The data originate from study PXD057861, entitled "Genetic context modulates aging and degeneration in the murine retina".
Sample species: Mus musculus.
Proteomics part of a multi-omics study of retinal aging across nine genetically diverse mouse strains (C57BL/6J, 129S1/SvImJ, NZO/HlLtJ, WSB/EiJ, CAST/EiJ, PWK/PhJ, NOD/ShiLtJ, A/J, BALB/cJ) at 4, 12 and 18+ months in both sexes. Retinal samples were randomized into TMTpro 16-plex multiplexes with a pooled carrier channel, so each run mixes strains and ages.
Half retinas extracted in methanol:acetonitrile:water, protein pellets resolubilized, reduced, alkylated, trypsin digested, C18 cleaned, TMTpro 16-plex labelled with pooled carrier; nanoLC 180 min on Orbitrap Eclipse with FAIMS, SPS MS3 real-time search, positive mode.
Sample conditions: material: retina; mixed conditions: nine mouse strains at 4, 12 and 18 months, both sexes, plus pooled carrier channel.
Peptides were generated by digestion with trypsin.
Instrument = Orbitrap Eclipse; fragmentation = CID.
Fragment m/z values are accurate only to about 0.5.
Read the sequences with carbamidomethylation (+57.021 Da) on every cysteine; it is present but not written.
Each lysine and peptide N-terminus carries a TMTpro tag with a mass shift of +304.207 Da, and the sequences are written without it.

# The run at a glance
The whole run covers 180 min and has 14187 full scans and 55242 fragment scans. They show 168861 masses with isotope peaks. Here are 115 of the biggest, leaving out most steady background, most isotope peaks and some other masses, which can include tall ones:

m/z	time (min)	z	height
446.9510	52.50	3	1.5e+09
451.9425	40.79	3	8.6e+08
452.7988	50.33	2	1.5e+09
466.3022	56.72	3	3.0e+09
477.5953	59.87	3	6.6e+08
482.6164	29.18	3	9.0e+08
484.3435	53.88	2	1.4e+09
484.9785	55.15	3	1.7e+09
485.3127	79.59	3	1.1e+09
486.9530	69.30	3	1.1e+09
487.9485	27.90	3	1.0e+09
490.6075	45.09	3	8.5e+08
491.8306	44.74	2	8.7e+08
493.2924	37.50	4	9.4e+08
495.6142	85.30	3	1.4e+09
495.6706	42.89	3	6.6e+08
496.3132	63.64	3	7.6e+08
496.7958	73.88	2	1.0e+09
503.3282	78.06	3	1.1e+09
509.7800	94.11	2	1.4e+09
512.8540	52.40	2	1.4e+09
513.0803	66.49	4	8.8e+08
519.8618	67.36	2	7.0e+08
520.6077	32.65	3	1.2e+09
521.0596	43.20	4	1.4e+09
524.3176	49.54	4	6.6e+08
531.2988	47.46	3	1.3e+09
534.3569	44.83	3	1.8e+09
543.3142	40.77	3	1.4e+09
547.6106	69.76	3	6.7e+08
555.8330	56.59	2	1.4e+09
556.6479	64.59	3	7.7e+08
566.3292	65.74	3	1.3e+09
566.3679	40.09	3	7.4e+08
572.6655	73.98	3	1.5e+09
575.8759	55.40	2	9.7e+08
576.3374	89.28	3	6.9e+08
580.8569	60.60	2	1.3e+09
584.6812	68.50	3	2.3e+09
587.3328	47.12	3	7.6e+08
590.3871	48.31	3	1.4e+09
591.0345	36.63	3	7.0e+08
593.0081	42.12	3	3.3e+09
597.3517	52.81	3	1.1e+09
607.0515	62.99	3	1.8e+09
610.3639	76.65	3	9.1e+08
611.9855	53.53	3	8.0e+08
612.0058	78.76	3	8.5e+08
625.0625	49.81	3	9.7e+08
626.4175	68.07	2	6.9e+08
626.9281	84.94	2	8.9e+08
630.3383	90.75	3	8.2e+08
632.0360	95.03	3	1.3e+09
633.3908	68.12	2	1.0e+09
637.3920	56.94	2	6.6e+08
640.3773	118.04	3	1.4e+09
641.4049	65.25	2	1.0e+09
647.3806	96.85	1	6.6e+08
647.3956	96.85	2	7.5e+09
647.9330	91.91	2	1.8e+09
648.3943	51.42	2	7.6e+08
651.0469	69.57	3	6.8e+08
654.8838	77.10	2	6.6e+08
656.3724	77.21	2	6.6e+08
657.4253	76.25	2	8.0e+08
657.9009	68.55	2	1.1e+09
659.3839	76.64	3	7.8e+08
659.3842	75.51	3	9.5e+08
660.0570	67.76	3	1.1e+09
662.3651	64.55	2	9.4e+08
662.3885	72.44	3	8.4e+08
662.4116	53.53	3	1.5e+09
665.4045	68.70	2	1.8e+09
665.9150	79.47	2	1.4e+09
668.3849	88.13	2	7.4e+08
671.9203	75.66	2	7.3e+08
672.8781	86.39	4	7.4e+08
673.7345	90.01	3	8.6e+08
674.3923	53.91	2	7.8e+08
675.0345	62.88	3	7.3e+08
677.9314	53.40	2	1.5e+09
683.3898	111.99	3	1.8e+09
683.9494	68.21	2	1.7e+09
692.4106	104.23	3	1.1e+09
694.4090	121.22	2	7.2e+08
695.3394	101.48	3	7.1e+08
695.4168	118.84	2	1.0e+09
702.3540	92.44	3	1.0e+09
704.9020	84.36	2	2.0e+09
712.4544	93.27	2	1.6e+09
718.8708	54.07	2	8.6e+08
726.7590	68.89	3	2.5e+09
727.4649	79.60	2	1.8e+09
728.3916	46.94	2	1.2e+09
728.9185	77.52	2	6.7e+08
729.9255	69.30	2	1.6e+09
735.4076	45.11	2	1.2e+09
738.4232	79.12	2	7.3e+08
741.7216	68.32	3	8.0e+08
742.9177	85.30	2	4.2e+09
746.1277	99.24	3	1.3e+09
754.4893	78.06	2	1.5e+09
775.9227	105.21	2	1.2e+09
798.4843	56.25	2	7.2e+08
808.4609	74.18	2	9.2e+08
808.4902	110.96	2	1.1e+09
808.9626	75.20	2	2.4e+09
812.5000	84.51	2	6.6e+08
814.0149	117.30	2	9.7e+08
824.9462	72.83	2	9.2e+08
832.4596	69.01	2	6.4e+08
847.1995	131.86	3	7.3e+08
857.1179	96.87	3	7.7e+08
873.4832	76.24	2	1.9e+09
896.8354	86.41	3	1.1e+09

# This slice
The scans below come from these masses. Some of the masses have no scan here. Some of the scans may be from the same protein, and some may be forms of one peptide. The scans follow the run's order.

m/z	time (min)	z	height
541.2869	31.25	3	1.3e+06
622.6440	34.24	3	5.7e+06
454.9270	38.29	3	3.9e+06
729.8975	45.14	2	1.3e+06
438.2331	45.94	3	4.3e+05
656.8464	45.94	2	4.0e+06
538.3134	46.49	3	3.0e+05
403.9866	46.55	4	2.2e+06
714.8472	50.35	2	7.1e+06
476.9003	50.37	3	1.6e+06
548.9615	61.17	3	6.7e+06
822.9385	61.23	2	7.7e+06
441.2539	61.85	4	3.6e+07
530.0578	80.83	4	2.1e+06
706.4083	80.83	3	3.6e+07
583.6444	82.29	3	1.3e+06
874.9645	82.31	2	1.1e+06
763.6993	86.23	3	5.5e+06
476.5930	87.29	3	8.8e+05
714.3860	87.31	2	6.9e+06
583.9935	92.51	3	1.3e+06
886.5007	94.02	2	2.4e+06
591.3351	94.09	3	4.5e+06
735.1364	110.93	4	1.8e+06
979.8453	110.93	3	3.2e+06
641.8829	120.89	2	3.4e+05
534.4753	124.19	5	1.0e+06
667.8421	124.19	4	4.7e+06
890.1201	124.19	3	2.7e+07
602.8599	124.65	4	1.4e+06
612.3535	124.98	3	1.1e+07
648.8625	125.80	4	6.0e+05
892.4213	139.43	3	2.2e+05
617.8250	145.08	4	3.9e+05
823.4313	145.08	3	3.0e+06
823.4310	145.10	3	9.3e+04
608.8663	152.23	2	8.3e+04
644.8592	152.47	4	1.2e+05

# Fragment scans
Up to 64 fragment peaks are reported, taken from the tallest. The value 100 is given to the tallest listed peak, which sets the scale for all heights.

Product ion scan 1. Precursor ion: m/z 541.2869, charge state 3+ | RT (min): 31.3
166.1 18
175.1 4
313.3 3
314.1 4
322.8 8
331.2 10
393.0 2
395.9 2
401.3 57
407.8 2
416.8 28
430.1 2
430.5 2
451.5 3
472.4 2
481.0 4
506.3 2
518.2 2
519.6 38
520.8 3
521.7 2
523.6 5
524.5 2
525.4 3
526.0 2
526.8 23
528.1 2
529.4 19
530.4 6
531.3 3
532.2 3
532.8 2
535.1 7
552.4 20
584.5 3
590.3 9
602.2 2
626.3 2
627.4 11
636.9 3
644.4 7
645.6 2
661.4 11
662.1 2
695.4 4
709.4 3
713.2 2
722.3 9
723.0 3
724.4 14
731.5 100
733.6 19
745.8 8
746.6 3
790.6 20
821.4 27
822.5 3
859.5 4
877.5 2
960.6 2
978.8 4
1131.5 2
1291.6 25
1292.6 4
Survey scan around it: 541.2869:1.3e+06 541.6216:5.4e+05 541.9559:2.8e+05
Candidates:
1. VDAAESTPTDRR | very high
Protein: Band 4.1-like protein 3 (Epb41l3, Q9WV92)
Fragment annotation: y2^2 = 166.1 | y1 = 175.1 | y2-H2O = 313.3 | y5^2 = 322.8 | y2 = 331.2 | y11-H2O^3 or y11-NH3^3 = 401.3 | y7^2 = 416.8 | b2 = 519.6 | b8-H2O^2 or y4-H2O = 529.4 | y10^2 = 552.4 | b3 = 590.3 | y5-H2O = 626.3 | y5-NH3 = 627.4 | y5 = 644.4 | b4 = 661.4 | b11^2 = 724.4 | b5 = 790.6 | b6-H2O = 859.5 | b6 = 877.5 | b10 = 1291.6 | b10 M+1 = 1292.6

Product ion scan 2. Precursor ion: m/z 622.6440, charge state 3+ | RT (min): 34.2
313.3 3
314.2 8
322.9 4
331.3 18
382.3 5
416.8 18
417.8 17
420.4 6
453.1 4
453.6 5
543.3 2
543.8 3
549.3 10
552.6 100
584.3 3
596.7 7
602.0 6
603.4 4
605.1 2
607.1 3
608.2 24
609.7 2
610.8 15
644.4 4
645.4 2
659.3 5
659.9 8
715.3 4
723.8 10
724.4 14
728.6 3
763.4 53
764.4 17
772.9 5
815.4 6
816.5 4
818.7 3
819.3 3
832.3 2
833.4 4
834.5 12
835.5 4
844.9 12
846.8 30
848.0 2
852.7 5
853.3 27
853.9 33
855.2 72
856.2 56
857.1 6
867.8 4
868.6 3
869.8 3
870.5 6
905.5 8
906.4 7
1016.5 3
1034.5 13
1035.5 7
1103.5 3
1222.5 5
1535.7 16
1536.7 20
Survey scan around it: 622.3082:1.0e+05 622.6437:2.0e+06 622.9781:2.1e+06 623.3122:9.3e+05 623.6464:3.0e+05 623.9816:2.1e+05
Compared with scan 1, the neutral mass is about 244.07 Da heavier. The peaks in common include scan 1's y2, y5, y5^2, y7^2 and y10^2. Shifted by that mass: scan 1's b2 to 763.4 (b4 here), b3 to 834.5 (b5 here), b4 to 905.5 (b6 here), b5 to 1034.5 (b7 here), b10 to 1535.7 (b12 here).
Candidates:
1. DEVDAAESTPTDRR | very high
Protein: Band 4.1-like protein 3 (Epb41l3, Q9WV92)
Fragment annotation: y2-H2O = 313.3 | y2-NH3 = 314.2 | y5^2 = 322.9 | y2 = 331.3 | y7^2 = 416.8 | b1 = 420.4 | y10-H2O^2 = 543.3 | b2 = 549.3 | y10^2 = 552.6 | y5 = 644.4 | y12^2 = 659.3 | y13^2 = 723.8 | b4 = 763.4 | b4 M+1 = 764.4 | y7-NH3 = 815.4 | y7 = 832.3 | b5 = 834.5 | b5 M+1 = 835.5 | b13^2 = 846.8 | b6 = 905.5 | b7-H2O = 1016.5 | b7 = 1034.5 | b7 M+1 = 1035.5 | b9 = 1222.5 | b12 = 1535.7

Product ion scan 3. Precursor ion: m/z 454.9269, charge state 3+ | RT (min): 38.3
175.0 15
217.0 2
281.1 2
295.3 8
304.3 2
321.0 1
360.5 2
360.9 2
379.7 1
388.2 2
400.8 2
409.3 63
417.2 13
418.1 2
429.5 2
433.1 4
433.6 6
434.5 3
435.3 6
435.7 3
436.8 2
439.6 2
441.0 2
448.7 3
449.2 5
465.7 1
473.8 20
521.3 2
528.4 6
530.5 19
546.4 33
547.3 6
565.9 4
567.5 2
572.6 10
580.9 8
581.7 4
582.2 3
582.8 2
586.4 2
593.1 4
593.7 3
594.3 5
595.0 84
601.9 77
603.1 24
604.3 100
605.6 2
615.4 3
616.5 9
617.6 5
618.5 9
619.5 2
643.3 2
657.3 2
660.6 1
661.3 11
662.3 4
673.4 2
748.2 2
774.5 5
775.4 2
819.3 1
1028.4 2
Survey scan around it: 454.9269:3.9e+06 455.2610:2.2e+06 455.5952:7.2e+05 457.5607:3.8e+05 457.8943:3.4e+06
Candidates:
1. QRIDELER | very high
Protein: IQ motif and SEC7 domain-containing protein 3 (Iqsec3, Q3TES0)
Fragment annotation: y1 = 175.0 | b2^2 = 295.3 | b4^2 = 409.3 | y3 = 417.2 | y3 M+1 = 418.1 | parent-H2O^3 = 449.2 | b5^2 = 473.8 | b6^2 = 530.5 | y4 = 546.4 | y4 M+1 = 547.3 | b2-NH3 = 572.6 | b7^2 = 595.0 | y5 = 661.3 | y5 M+1 = 662.3 | y6 = 774.5 | y6 M+1 = 775.4

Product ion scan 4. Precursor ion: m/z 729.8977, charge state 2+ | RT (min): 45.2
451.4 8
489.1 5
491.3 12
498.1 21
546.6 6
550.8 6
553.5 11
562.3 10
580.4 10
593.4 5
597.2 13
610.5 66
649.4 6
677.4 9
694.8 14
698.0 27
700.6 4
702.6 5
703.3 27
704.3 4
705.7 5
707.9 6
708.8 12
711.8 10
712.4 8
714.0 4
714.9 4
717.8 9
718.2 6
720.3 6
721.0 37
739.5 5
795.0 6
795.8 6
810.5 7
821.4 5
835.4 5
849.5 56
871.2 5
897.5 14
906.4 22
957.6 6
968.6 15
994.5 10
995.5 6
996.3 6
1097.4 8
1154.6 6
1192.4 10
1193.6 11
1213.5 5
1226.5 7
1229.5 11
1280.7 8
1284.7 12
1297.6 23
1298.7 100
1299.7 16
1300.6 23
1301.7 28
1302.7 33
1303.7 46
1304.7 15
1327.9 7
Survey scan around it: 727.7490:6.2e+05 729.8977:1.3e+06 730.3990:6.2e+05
Candidates:
1. GEASAEGPPLAR | very high
Protein: Caskin-1 (Caskin1, Q6P9K8)
Fragment annotation: b2 = 491.3 | y5 = 553.5 | b3 = 562.3 | y6-NH3 = 593.4 | y6 = 610.5 | b4 = 649.4 | b5-NH3 = 703.3 | b5-NH3 M+1 = 704.3 | b5 = 720.3 | parent-H2O^2 = 721.0 | y7 = 739.5 | y8 = 810.5 | b6 = 849.5 | y9 = 897.5 | b7 = 906.4 | y10 = 968.6 | y11 = 1097.4 | b11 = 1284.7

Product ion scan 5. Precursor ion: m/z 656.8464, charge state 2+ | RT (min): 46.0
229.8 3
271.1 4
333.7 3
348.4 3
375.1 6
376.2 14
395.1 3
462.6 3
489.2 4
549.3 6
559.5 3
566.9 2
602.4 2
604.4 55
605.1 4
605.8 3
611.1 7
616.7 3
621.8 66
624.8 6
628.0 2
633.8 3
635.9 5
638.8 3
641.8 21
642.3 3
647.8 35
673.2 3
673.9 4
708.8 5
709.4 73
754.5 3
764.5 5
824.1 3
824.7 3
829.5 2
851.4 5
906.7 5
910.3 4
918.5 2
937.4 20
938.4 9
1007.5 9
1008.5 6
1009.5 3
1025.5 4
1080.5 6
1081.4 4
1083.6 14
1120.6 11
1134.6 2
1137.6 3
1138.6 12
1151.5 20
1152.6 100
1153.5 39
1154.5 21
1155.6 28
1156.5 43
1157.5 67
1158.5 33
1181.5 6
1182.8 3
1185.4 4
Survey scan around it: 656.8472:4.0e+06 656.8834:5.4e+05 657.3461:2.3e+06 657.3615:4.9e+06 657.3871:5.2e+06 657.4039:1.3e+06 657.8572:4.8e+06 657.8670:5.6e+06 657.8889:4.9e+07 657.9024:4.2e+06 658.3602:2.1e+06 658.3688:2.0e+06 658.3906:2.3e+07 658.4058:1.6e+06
Candidates:
1. ALDCSSSIR | very high
Protein: Metastasis-associated protein MTA2 (Mta2, Q9R190)
Fragment annotation: y2-NH3 = 271.1 | a1 = 348.4 | b1 = 376.2 | b2 = 489.2 | y5 = 549.3 | b3 = 604.4 | parent-H2O^2 = 647.8 | y6 = 709.4 | b4 = 764.5 | b5 = 851.4 | y8 = 937.4 | b7-H2O = 1007.5 | b7-H2O M+1 = 1008.5 | b7 = 1025.5 | b8-H2O = 1120.6 | b8 = 1138.6

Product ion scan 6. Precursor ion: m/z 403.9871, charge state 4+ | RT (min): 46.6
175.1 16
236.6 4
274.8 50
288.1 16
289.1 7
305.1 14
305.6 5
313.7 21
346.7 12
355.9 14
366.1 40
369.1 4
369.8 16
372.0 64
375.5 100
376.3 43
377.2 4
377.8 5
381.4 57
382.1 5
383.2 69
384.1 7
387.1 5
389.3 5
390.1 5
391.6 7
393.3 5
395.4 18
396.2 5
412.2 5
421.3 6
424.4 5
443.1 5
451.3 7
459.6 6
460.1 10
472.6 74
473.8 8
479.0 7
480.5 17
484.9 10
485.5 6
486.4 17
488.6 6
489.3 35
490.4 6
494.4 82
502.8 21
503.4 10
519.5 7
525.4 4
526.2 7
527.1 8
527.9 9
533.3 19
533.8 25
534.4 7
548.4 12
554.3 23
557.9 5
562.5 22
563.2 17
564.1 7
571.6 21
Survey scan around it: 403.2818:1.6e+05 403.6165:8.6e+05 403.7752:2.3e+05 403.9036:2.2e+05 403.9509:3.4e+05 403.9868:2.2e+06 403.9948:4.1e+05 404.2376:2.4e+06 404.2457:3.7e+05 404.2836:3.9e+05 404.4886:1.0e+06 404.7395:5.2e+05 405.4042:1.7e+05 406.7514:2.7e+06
Candidates:
1. AIHTNYHALLR | very high
Protein: 4'-phosphopantetheine phosphatase (Pank4, Q80YV4)
Fragment annotation: y1 = 175.1 | y2 = 288.1 | b3^2 = 313.7 | b7^3 = 381.4 | y4 = 472.6 | b2 = 489.3 | b2 M+1 = 490.4 | y8^2 = 494.4 | b6^2 = 502.8 | b7^2 = 571.6

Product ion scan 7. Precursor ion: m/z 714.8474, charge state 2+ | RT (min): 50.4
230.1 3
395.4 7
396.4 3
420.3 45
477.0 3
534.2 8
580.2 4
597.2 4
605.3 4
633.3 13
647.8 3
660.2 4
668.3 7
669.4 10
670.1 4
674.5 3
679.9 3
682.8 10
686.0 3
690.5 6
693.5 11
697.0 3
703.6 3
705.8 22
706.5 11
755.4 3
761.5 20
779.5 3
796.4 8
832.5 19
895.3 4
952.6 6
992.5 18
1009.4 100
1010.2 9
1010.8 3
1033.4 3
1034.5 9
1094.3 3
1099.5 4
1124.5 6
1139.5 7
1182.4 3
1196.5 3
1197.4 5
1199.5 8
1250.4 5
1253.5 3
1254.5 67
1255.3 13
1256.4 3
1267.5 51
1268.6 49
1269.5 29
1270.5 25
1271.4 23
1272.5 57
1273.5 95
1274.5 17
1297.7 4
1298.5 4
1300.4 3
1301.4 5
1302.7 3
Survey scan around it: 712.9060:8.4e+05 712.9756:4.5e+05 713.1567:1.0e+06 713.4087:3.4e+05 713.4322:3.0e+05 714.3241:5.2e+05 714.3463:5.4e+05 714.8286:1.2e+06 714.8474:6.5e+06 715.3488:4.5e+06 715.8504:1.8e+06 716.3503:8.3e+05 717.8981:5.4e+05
Candidates:
1. DGGVQACFDR | very high
Protein: Guanine nucleotide-binding protein G(t) subunit alpha-2 (Gnat2, P50149)
Fragment annotation: b1 = 420.3 | b3 = 534.2 | y4-NH3 = 580.2 | y4 = 597.2 | b4 = 633.3 | y5 = 668.3 | parent-H2O^2 = 705.8 | b5 = 761.5 | y6 = 796.4 | b6 = 832.5 | y8 = 952.6 | b7 = 992.5 | y9 = 1009.4 | b8 = 1139.5 | b9 = 1254.5 | b9 M+1 = 1255.3

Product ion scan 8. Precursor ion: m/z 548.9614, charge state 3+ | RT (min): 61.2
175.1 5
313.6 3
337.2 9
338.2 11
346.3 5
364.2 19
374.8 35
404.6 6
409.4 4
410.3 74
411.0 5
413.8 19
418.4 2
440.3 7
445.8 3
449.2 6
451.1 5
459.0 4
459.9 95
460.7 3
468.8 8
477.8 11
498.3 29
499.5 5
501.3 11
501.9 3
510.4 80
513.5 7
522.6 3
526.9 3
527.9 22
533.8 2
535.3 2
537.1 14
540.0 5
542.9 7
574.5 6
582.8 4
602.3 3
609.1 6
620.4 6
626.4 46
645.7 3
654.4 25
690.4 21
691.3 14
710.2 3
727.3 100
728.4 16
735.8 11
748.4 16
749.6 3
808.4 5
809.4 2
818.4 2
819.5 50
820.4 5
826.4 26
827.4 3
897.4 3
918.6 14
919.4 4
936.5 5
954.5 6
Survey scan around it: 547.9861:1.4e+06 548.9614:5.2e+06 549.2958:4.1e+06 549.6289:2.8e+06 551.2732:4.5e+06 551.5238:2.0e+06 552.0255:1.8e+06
Candidates:
1. LTTAGAVTQCYR | very high
Protein: Large ribosomal subunit protein eL20 (Rpl18a, P62717)
Fragment annotation: y1 = 175.1 | y4^2 = 313.6 | y2 = 338.2 | y5^2 = 364.2 | b5^2 = 374.8 | b6^2 = 410.3 | y6^2 = 413.8 | b1 = 418.4 | y7^2 = 449.2 | b7^2 = 459.9 | y8^2 = 477.8 | y3 = 498.3 | y3 M+1 = 499.5 | b2-H2O or b8-H2O^2 = 501.3 | b8^2 = 510.4 | y9^2 = 513.5 | b9^2 = 574.5 | b3 = 620.4 | y4 = 626.4 | b10^2 = 654.4 | y5 = 727.3 | y5 M+1 = 728.4 | b11^2 = 735.8 | b5 = 748.4 | b5 M+1 = 749.6 | y6-H2O = 808.4 | b6 = 819.5 | b6 M+1 = 820.4 | y6 = 826.4 | y6 M+1 = 827.4 | y7 = 897.4 | b7 = 918.6 | b7 M+1 = 919.4 | y8 = 954.5

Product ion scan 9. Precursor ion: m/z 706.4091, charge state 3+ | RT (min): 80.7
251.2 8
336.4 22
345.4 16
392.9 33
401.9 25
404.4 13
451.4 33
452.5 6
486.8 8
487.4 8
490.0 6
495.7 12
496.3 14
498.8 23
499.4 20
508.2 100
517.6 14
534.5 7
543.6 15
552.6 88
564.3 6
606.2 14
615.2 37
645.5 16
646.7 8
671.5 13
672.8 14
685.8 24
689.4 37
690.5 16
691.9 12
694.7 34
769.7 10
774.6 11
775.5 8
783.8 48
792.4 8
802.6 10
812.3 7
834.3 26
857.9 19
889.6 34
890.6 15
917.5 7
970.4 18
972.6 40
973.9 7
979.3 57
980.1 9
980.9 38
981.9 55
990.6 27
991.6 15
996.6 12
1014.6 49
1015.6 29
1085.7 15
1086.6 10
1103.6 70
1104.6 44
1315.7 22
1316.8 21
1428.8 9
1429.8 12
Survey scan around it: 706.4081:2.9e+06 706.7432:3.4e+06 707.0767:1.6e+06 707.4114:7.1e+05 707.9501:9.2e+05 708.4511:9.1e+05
Candidates:
1. VLQEDTLPDLHTK | very high
Protein: Basigin (Bsg, P18572)
Fragment annotation: y3^2 = 345.4 | y4^2 = 401.9 | b1 = 404.4 | y1 = 451.4 | y1 M+1 = 452.5 | y6^2 = 508.2 | b2 = 517.6 | b7-H2O^2 = 543.6 | b7^2 = 552.6 | y7^2 = 564.3 | y8^2 = 615.2 | b3 = 645.5 | b3 M+1 = 646.7 | y3-H2O = 671.5 | y9^2 = 672.8 | y3 = 689.4 | y3 M+1 = 690.5 | b4 = 774.6 | b11^2 = 783.8 | y4 = 802.6 | b12^2 = 834.3 | y12^2 = 857.9 | b5 = 889.6 | b5 M+1 = 890.6 | y5 = 917.5 | b6-H2O = 972.6 | b6 = 990.6 | b6 M+1 = 991.6 | y6 = 1014.6 | y6 M+1 = 1015.6 | b7-H2O = 1085.7 | b7-H2O M+1 = 1086.6 | b7 = 1103.6 | b7 M+1 = 1104.6 | b9 = 1315.7 | b9 M+1 = 1316.8 | b10 = 1428.8

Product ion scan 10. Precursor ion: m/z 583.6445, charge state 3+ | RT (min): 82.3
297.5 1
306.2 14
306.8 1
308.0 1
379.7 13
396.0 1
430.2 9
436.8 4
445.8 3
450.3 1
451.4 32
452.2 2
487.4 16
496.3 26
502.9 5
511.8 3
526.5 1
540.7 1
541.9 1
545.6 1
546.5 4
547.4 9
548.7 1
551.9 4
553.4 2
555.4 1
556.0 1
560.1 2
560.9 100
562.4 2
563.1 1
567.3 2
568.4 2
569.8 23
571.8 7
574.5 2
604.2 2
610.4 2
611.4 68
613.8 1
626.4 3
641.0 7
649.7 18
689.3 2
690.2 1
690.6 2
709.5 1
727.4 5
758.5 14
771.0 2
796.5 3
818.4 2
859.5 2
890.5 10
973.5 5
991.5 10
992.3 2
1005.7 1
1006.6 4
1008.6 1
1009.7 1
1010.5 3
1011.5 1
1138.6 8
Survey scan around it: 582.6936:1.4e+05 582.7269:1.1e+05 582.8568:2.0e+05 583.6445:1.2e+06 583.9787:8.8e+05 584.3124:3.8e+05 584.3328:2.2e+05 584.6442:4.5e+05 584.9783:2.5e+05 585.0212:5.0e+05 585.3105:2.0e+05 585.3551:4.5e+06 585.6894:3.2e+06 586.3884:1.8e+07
Candidates:
1. SSFTYTFCK | very high
Protein: IQ motif and SEC7 domain-containing protein 3 (Iqsec3, Q3TES0)
Fragment annotation: y2^2 = 306.2 | y3^2 = 379.7 | y4^2 = 430.2 | b5-H2O^2 = 436.8 | b5^2 = 445.8 | y1 = 451.4 | y1 M+1 = 452.2 | b6-H2O^2 = 487.4 | b6^2 = 496.3 | y5-H2O^2 = 502.9 | y5^2 = 511.8 | b7-H2O^2 = 560.9 | y6^2 = 562.4 | b7^2 = 569.8 | y2 = 611.4 | b3 = 626.4 | b8-H2O^2 = 641.0 | b8^2 = 649.7 | b4 = 727.4 | y3 = 758.5 | y4 = 859.5 | b5 = 890.5 | b6-H2O = 973.5 | b6 = 991.5 | b6 M+1 = 992.3 | b7 = 1138.6

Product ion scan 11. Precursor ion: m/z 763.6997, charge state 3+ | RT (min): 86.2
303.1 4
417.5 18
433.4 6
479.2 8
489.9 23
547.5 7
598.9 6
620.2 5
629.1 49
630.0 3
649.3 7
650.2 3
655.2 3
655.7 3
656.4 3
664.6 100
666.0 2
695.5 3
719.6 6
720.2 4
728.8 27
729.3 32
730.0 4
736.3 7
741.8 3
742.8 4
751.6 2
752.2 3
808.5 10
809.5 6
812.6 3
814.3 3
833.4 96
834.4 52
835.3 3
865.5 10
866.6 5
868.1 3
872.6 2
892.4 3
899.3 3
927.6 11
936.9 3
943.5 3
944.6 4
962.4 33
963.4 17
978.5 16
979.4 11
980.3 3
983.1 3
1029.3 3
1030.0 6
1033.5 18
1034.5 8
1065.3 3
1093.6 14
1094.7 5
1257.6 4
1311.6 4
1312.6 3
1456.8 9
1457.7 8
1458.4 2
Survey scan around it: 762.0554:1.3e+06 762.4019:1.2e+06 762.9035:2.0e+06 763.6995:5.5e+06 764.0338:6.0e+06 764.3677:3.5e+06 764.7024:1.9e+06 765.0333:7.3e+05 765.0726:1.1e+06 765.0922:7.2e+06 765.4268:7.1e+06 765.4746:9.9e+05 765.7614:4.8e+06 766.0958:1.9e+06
Candidates:
1. AMSTLGIDYAEPSCADAGR | very high
Protein: Guanine nucleotide-binding protein G(t) subunit alpha-2 (Gnat2, P50149)
Fragment annotation: y3 = 303.1 | y8^2 = 417.5 | b7^2 = 489.9 | y11^2 = 598.9 | b9^2 = 629.1 | y6 = 649.3 | y6 M+1 = 650.2 | y12^2 = 656.4 | b10^2 = 664.6 | b4 = 695.5 | b11^2 = 729.3 | y7 = 736.3 | b5 = 808.5 | b5 M+1 = 809.5 | y8 = 833.4 | y8 M+1 = 834.4 | b6 = 865.5 | b6 M+1 = 866.6 | b15-H2O^2 = 927.6 | y9 = 962.4 | y9 M+1 = 963.4 | b7 = 978.5 | b7 M+1 = 979.4 | y10 = 1033.5 | y10 M+1 = 1034.5 | b8 = 1093.6 | b8 M+1 = 1094.7 | y12 = 1311.6 | y12 M+1 = 1312.6 | b11 = 1456.8 | b11 M+1 = 1457.7

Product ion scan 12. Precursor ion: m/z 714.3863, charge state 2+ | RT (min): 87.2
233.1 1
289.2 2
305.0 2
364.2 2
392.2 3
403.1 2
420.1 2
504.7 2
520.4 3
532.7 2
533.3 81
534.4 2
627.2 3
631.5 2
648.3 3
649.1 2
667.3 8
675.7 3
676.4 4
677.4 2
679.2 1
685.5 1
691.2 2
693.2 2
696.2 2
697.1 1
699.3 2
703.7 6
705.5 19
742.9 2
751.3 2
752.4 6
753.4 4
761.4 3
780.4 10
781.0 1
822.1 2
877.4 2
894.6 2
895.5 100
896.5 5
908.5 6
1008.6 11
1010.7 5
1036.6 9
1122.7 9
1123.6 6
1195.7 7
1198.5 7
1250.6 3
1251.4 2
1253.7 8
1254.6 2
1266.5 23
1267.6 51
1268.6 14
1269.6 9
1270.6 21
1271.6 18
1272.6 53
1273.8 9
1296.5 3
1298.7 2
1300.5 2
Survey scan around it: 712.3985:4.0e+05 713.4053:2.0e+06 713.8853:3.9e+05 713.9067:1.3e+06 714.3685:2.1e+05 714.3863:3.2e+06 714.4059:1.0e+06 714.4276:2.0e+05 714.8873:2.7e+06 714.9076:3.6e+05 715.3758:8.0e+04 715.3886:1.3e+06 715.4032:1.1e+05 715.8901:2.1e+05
Candidates:
1. SQFLDLNMR | very high
Protein: Guanine nucleotide-binding protein G(t) subunit alpha-2 (Gnat2, P50149)
Fragment annotation: y2-NH3 = 289.2 | b1 = 392.2 | b2 = 520.4 | y4 = 533.3 | y4 M+1 = 534.4 | y5 = 648.3 | b3 = 667.3 | parent-H2O^2 = 705.5 | y6 = 761.4 | b4 = 780.4 | b5 = 895.5 | b5 M+1 = 896.5 | y7 = 908.5 | b6 = 1008.6 | y8 = 1036.6 | b7 = 1122.7 | b7 M+1 = 1123.6 | b8 = 1253.7 | b8 M+1 = 1254.6

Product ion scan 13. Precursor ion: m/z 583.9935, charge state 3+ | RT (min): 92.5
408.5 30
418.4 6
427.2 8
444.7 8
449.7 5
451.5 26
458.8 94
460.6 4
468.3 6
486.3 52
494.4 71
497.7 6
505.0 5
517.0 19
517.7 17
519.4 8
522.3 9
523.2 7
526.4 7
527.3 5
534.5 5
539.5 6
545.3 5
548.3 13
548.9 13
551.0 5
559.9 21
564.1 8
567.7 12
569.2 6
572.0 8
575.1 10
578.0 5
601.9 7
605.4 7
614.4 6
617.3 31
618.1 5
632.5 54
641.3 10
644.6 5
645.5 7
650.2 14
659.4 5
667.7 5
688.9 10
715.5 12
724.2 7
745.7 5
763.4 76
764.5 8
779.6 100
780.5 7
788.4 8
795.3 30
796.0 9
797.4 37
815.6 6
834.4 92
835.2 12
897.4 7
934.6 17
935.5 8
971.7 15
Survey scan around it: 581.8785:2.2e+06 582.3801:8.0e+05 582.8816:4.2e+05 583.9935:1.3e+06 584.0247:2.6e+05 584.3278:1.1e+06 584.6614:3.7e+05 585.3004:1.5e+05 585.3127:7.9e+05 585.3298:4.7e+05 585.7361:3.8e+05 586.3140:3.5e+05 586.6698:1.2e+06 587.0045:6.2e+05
Candidates:
1. ITLFHAMDTLQR | very high
Protein: Metastasis-associated protein MTA2 (Mta2, Q9R190)
Fragment annotation: b1 = 418.4 | b5^2 = 458.8 | y8^2 = 486.3 | b6^2 = 494.4 | b2 = 519.4 | y9^2 or b7^2 = 559.9 | b8^2 = 617.3 | y5 or b3 = 632.5 | b10-H2O^2 = 715.5 | y6 = 763.4 | y6 M+1 = 764.5 | b4 = 779.6 | b4 M+1 = 780.5 | y7 = 834.4 | y7 M+1 = 835.2 | y8 = 971.7

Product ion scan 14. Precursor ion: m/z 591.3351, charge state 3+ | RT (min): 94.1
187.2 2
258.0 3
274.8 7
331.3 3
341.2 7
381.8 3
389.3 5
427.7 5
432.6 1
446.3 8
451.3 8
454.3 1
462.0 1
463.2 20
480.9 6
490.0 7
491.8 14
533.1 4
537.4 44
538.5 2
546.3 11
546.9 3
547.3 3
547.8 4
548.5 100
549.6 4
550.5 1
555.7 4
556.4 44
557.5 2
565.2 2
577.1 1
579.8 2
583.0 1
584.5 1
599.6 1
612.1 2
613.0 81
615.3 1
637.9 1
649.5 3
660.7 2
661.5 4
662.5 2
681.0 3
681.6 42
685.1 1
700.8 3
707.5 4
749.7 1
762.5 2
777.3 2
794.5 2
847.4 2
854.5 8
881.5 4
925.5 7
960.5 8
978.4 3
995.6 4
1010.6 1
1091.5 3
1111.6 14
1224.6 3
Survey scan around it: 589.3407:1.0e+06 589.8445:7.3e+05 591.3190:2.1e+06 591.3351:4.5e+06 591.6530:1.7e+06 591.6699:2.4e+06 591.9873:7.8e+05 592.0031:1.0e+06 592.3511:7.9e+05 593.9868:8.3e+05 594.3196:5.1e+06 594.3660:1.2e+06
Candidates:
1. MAEAFAGEIPK | very high
Protein: AP-2 complex subunit alpha-2 (Ap2a2, P17427)
Fragment annotation: y2^2 = 274.8 | y3^2 = 331.3 | b5^2 = 427.7 | y1 = 451.3 | b6^2 = 463.2 | b7^2 = 491.8 | y2 = 548.5 | y2 M+1 = 549.6 | b8^2 = 556.4 | b9^2 = 613.0 | y3 = 661.5 | y3 M+1 = 662.5 | b4 = 707.5 | b5 = 854.5 | b6 = 925.5 | b8 = 1111.6 | b9 = 1224.6

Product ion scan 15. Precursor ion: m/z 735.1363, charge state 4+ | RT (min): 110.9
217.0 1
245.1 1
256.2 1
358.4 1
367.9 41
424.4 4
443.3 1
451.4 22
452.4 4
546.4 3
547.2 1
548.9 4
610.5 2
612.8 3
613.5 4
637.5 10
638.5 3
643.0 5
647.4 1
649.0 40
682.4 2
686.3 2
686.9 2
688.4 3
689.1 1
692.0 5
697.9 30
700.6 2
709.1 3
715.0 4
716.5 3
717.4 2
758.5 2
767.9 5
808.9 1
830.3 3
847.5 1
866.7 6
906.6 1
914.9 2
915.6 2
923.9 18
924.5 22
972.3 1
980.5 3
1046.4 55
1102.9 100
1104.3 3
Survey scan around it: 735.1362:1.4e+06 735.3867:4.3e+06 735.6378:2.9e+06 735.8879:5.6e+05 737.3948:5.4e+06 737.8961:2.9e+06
Candidates:
1. ANCPHIVQFGSTDDPFLPWK | very high
Protein: Serine hydrolase RBBP9 (Rbbp9, O88851)
Fragment annotation: y3^2 = 367.9 | y4^2 = 424.4 | y1 = 451.4 | y1 M+1 = 452.4 | y6^2 = 546.4 | b7^2 = 548.9 | b8^2 = 612.8 | y2 = 637.5 | y2 M+1 = 638.5 | b9^2 = 686.3 | b10^2 = 715.0 | y3-H2O = 716.5 | b14-H2O^2 = 914.9 | b14^2 = 923.9 | b6-NH3 = 980.5 | b16^2 = 1046.4 | b17^2 = 1102.9

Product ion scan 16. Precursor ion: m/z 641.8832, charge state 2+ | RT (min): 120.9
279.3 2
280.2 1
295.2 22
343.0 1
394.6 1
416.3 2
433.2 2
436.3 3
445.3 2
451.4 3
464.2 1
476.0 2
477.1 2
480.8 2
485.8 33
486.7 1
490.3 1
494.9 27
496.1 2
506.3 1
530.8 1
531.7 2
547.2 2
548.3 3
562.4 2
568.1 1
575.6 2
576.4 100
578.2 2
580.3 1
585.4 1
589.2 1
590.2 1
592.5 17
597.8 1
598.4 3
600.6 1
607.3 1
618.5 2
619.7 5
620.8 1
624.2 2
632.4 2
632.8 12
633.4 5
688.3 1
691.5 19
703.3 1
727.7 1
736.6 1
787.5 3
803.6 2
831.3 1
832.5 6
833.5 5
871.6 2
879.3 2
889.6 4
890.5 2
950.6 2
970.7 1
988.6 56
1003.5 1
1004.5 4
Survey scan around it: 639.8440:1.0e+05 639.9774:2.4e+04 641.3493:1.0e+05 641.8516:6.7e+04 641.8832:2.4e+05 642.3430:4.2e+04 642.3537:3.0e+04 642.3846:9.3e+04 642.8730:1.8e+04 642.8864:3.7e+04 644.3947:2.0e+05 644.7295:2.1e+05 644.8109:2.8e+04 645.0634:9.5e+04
Candidates:
1. VSSLPTVYL | very high
Protein: Cathepsin D (Ctsd, P18242)
Fragment annotation: y2 = 295.2 | b3 = 578.2 | y5 = 592.5 | parent-H2O^2 = 632.8 | b4 = 691.5 | b6 = 889.6 | b6 M+1 = 890.5 | b7 = 988.6

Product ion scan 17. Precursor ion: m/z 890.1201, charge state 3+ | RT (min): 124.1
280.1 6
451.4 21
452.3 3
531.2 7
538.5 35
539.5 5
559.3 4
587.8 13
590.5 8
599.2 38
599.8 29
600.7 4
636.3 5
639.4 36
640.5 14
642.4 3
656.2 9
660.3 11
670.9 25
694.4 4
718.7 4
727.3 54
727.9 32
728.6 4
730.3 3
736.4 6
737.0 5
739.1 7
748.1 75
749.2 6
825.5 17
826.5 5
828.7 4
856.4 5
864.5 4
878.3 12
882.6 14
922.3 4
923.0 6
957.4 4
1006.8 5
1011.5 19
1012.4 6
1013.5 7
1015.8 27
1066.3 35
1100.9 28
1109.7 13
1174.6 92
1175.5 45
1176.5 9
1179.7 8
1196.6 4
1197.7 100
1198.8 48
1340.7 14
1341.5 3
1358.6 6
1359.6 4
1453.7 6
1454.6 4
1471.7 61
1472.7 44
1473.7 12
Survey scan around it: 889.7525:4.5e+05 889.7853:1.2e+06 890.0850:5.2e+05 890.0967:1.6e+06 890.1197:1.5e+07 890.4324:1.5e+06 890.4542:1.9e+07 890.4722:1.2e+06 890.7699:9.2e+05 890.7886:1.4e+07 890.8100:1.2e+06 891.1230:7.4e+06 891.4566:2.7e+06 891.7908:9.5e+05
Candidates:
1. FELSDDYPSLPSMGWTSK | very high
Protein: Beta-crystallin A2 (Cryba2, Q9JJV1)
Fragment annotation: y1 = 451.4 | b1 = 452.3 | y2 = 538.5 | y2 M+1 = 539.5 | b7^2 = 587.8 | y8^2 = 599.2 | y3 = 639.4 | y3 M+1 = 640.5 | y9^2 = 656.2 | b9-H2O^2 = 670.9 | b3 = 694.4 | b10-H2O^2 = 727.3 | b10^2 = 736.4 | y11-H2O^2 = 739.1 | y11^2 = 748.1 | y4 = 825.5 | y4 M+1 = 826.5 | y5-H2O = 864.5 | y5 = 882.6 | b6 = 1011.5 | b6 M+1 = 1012.4 | y6 = 1013.5 | b15^2 = 1015.8 | b16^2 = 1066.3 | b17^2 = 1109.7 | b7 = 1174.6 | b7 M+1 = 1175.5 | y8-H2O = 1179.7 | y8 = 1197.7 | y8 M+1 = 1198.8 | b9-H2O = 1340.7 | b9-H2O M+1 = 1341.5 | b9 = 1358.6 | b9 M+1 = 1359.6 | b10-H2O = 1453.7 | b10-H2O M+1 = 1454.6 | b10 = 1471.7 | b10 M+1 = 1472.7

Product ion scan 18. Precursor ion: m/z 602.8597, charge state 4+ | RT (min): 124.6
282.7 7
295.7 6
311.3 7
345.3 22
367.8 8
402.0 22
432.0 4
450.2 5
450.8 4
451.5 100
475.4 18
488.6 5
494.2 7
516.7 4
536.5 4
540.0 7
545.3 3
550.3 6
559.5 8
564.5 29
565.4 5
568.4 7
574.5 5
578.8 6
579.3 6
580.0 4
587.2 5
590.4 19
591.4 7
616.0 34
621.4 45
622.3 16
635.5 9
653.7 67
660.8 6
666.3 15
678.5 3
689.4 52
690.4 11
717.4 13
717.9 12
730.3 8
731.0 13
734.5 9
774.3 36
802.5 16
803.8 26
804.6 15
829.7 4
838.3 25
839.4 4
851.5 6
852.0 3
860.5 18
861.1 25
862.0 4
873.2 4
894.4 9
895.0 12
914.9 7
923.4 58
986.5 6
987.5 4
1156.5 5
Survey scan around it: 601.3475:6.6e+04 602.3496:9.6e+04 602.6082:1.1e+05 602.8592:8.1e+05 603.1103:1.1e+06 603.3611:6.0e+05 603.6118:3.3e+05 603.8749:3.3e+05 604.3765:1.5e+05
Candidates:
1. NNGVLFENQLLQIGLK | very high
Protein: AP-2 complex subunit alpha-2 (Ap2a2, P17427)
Fragment annotation: y2^2 = 282.7 | y3^2 = 311.3 | b4^2 = 345.3 | y4^2 = 367.8 | b5^2 = 402.0 | y1 = 451.5 | b6^2 = 475.4 | y2 = 564.5 | y2 M+1 = 565.4 | b3 = 590.4 | b3 M+1 = 591.4 | y3 = 621.4 | y3 M+1 = 622.3 | b9^2 = 660.8 | y9^2 = 666.3 | b4 = 689.4 | b4 M+1 = 690.4 | b10^2 or y4-NH3 = 717.4 | y4 = 734.5 | b11^2 = 774.3 | b5 = 802.5 | y11^2 = 803.8 | b12^2 = 838.3 | y12^2 = 860.5 | b13^2 = 895.0 | b14^2 = 923.4

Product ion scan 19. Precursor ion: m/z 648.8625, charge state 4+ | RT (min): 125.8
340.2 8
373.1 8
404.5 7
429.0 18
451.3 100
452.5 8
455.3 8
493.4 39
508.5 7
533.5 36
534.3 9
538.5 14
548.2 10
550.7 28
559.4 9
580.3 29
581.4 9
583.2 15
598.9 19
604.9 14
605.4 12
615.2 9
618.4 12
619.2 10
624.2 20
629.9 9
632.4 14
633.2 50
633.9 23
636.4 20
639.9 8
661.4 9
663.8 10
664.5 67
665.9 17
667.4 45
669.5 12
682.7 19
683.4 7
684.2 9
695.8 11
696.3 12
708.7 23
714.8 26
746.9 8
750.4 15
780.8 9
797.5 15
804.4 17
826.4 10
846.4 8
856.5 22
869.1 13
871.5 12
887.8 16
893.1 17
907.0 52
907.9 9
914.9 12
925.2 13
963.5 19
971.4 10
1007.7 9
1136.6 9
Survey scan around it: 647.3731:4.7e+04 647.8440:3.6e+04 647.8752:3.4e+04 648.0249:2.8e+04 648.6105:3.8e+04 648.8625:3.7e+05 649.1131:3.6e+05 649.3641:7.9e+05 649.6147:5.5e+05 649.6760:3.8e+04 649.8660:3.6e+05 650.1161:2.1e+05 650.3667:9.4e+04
Candidates:
1. VELPLEDQVGDLEALSEK | very high
Protein: A-kinase anchor protein 12 (Akap12, Q9WTQ5)
Fragment annotation: y1 = 451.3 | y1 M+1 = 452.5 | b6^2 = 493.4 | b2 = 533.5 | b2 M+1 = 534.3 | y2 = 580.3 | y2 M+1 = 581.4 | y8^2 = 604.9 | a3 = 618.4 | y9^2 = 633.2 | b9^2 = 664.5 | y3 = 667.4 | y10^2 = 683.4 | y11^2 = 746.9 | b11^2 = 750.4 | y12^2 = 804.4 | b5 = 856.5 | y13^2 = 869.1 | b13^2 = 871.5 | b14^2 = 907.0 | b15^2 or y6-NH3 = 963.5

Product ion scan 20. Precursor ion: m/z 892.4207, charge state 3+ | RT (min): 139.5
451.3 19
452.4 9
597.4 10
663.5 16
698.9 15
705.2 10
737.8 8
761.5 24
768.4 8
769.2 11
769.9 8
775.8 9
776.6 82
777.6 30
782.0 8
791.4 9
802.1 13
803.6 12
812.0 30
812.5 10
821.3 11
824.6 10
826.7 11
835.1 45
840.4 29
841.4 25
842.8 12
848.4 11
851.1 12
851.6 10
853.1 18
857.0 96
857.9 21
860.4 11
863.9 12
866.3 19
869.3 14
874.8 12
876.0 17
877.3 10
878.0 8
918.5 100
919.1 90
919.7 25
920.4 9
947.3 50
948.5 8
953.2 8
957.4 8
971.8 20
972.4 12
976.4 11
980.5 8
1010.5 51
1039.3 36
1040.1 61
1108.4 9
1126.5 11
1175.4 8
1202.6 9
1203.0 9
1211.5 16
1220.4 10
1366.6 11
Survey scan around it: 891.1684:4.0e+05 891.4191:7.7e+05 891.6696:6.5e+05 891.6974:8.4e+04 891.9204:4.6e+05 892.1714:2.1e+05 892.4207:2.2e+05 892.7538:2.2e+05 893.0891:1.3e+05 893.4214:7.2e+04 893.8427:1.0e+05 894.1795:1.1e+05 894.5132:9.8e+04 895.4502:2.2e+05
Candidates:
1. VYINYYDMNAANVGWN[Deamidated]GSTFA | low
Protein: Macrophage migration inhibitory factor (Mif, P34884), if the peptide is right
Fragment annotation: y6 = 597.4 | b10^2 = 776.6 | b11^2 = 812.0 | y8 = 840.4 | b13^2 = 918.5 | b14^2 = 947.3 | b5 = 957.4 | b15^2 = 1040.1 | b19^2 = 1220.4 | b8 = 1366.6

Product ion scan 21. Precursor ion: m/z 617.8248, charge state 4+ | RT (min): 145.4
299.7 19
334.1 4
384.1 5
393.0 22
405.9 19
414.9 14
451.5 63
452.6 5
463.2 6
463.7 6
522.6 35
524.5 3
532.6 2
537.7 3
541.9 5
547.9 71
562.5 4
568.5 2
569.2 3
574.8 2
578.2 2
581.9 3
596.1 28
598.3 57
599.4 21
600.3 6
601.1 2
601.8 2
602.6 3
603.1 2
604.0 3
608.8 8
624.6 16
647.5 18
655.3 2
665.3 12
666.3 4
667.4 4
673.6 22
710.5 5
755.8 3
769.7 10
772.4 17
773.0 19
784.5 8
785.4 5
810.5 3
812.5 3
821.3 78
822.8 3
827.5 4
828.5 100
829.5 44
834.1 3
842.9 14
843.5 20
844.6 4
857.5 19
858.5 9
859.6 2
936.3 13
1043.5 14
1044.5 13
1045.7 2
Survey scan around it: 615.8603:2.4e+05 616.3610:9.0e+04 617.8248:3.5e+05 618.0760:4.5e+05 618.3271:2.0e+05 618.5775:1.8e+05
Candidates:
1. SDASYPPITDWFWFK | very high
Protein: Basigin (Bsg, P18572)
Fragment annotation: y2^2 = 299.7 | y3^2 = 393.0 | b5^2 = 414.9 | y1 = 451.5 | y1 M+1 = 452.6 | b3 = 578.2 | y2 = 598.3 | y2 M+1 = 599.4 | b4-H2O = 647.5 | b4 = 665.3 | b4 M+1 = 666.3 | b11^2 = 769.7 | y9^2 = 772.4 | y3 = 784.5 | y3 M+1 = 785.4 | b5-H2O = 810.5 | y10^2 = 821.3 | b5 = 828.5 | b5 M+1 = 829.5 | b12^2 = 842.9 | b13^2 = 936.3

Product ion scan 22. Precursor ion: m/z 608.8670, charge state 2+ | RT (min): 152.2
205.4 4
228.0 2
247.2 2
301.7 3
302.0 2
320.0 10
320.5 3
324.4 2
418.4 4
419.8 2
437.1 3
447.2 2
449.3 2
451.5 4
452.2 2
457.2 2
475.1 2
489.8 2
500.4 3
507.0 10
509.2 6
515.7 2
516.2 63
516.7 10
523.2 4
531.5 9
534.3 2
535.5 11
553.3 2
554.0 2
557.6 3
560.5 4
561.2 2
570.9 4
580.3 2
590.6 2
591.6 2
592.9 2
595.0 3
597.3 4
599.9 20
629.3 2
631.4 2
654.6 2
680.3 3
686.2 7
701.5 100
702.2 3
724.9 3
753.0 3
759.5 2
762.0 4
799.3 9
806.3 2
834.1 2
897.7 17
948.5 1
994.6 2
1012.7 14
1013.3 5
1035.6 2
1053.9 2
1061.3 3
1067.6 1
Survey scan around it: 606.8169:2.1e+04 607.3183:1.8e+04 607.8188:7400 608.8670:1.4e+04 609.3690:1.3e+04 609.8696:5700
Candidates:
1. LLGLPVDW | very high
Protein: Retinol dehydrogenase 11 (Rdh11, Q9QYF1)
Fragment annotation: y2 = 320.0 | b1 = 418.4 | y4 = 516.2 | b2 = 531.5 | a3 = 560.5 | parent-H2O^2 = 599.9 | y5 = 629.3 | b4 = 701.5 | y7 = 799.3 | b6 = 897.7 | b7 = 1012.7

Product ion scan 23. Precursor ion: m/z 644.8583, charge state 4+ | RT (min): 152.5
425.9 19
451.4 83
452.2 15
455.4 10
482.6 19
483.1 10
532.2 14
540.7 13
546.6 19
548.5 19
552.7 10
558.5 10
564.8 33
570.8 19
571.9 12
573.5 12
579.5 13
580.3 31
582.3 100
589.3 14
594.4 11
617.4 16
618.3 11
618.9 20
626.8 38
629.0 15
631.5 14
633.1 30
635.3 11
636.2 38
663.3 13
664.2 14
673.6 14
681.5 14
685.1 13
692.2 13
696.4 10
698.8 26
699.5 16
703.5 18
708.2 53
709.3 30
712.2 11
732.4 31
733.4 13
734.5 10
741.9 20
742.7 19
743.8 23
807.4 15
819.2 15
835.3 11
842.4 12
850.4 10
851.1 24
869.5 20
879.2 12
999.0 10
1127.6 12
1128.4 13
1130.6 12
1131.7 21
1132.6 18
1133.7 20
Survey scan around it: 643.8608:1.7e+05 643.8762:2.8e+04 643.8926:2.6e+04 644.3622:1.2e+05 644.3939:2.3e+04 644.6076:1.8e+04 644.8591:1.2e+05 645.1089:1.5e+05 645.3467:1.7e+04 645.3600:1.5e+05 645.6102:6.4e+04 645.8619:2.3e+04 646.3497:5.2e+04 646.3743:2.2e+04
Candidates:
1. DIFGLLQAYADGVDLTEK | very high
Protein: Arf-GAP with SH3 domain, ANK repeat and PH domain-containing protein 2 (Asap2, Q7SIG6)
Fragment annotation: y1 = 451.4 | y2 = 580.3 | y9^2 = 626.8 | y3 = 681.5 | y10^2 = 708.2 | y12^2 = 807.4 | b5 = 850.4 | b16^2 = 999.0

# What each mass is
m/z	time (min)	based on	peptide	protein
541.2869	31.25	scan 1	VDAAESTPTDRR	Epb41l3
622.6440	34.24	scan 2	DEVDAAESTPTDRR	Epb41l3
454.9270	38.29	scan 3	QRIDELER	Iqsec3
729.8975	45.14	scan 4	GEASAEGPPLAR	Caskin1
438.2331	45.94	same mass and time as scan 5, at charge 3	ALDCSSSIR	Mta2
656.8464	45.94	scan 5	ALDCSSSIR	Mta2
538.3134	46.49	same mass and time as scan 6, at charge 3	AIHTNYHALLR	Pank4
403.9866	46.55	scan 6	AIHTNYHALLR	Pank4
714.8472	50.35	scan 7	DGGVQACFDR	Gnat2
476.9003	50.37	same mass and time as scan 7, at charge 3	DGGVQACFDR	Gnat2
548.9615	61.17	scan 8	LTTAGAVTQCYR	Rpl18a
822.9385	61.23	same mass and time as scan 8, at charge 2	LTTAGAVTQCYR	Rpl18a
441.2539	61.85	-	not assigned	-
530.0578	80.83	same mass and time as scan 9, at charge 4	VLQEDTLPDLHTK	Bsg
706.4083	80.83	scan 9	VLQEDTLPDLHTK	Bsg
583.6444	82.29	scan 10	SSFTYTFCK	Iqsec3
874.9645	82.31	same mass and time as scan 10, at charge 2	SSFTYTFCK	Iqsec3
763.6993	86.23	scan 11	AMSTLGIDYAEPSCADAGR	Gnat2
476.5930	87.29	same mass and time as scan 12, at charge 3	SQFLDLNMR	Gnat2
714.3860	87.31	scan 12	SQFLDLNMR	Gnat2
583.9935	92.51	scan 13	ITLFHAMDTLQR	Mta2
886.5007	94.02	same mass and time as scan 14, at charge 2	MAEAFAGEIPK	Ap2a2
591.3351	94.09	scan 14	MAEAFAGEIPK	Ap2a2
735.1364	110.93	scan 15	ANCPHIVQFGSTDDPFLPWK	Rbbp9
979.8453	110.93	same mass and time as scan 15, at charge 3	ANCPHIVQFGSTDDPFLPWK	Rbbp9
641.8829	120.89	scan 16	VSSLPTVYL	Ctsd
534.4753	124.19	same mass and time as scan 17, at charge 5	FELSDDYPSLPSMGWTSK	Cryba2
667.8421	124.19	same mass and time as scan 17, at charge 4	FELSDDYPSLPSMGWTSK	Cryba2
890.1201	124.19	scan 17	FELSDDYPSLPSMGWTSK	Cryba2
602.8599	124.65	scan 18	NNGVLFENQLLQIGLK	Ap2a2
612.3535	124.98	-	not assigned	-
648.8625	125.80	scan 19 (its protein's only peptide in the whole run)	VELPLEDQVGDLEALSEK	Akap12 (rests on one peptide)
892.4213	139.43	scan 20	VYINYYDMNAANVGWN[Deamidated]GSTFA (uncertain)	Mif, if the peptide is right
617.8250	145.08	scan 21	SDASYPPITDWFWFK	Bsg
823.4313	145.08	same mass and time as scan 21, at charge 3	SDASYPPITDWFWFK	Bsg
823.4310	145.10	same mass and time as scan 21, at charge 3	SDASYPPITDWFWFK	Bsg
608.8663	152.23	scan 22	LLGLPVDW	Rdh11
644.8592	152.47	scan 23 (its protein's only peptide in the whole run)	DIFGLLQAYADGVDLTEK	Asap2 (rests on one peptide)

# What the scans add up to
- Scans 1 and 2: 2 peptides of Band 4.1-like protein 3 (Epb41l3, Q9WV92). These scans cover residues 717-730 of its 929 residues.
- Scans 3 and 10: 2 peptides of IQ motif and SEC7 domain-containing protein 3 (Iqsec3, Q3TES0). These scans cover residues 34-41 and 917-925 of its 1195 residues.
- Scans 5 and 13: 2 peptides of Metastasis-associated protein MTA2 (Mta2, Q9R190). These scans cover residues 206-214 and 229-240 of its 668 residues.
- Scans 7, 11 and 12: 3 peptides of Guanine nucleotide-binding protein G(t) subunit alpha-2 (Gnat2, P50149). These scans cover residues 87-105, 133-142 and 305-313 of its 354 residues.
- Scans 9 and 21: 2 peptides of Basigin (Bsg, P18572). These scans cover residues 177-189 and 244-258 of its 389 residues.
- Scans 14 and 18: 2 peptides of AP-2 complex subunit alpha-2 (Ap2a2, P17427). These scans cover residues 143-153 and 712-727 of its 938 residues.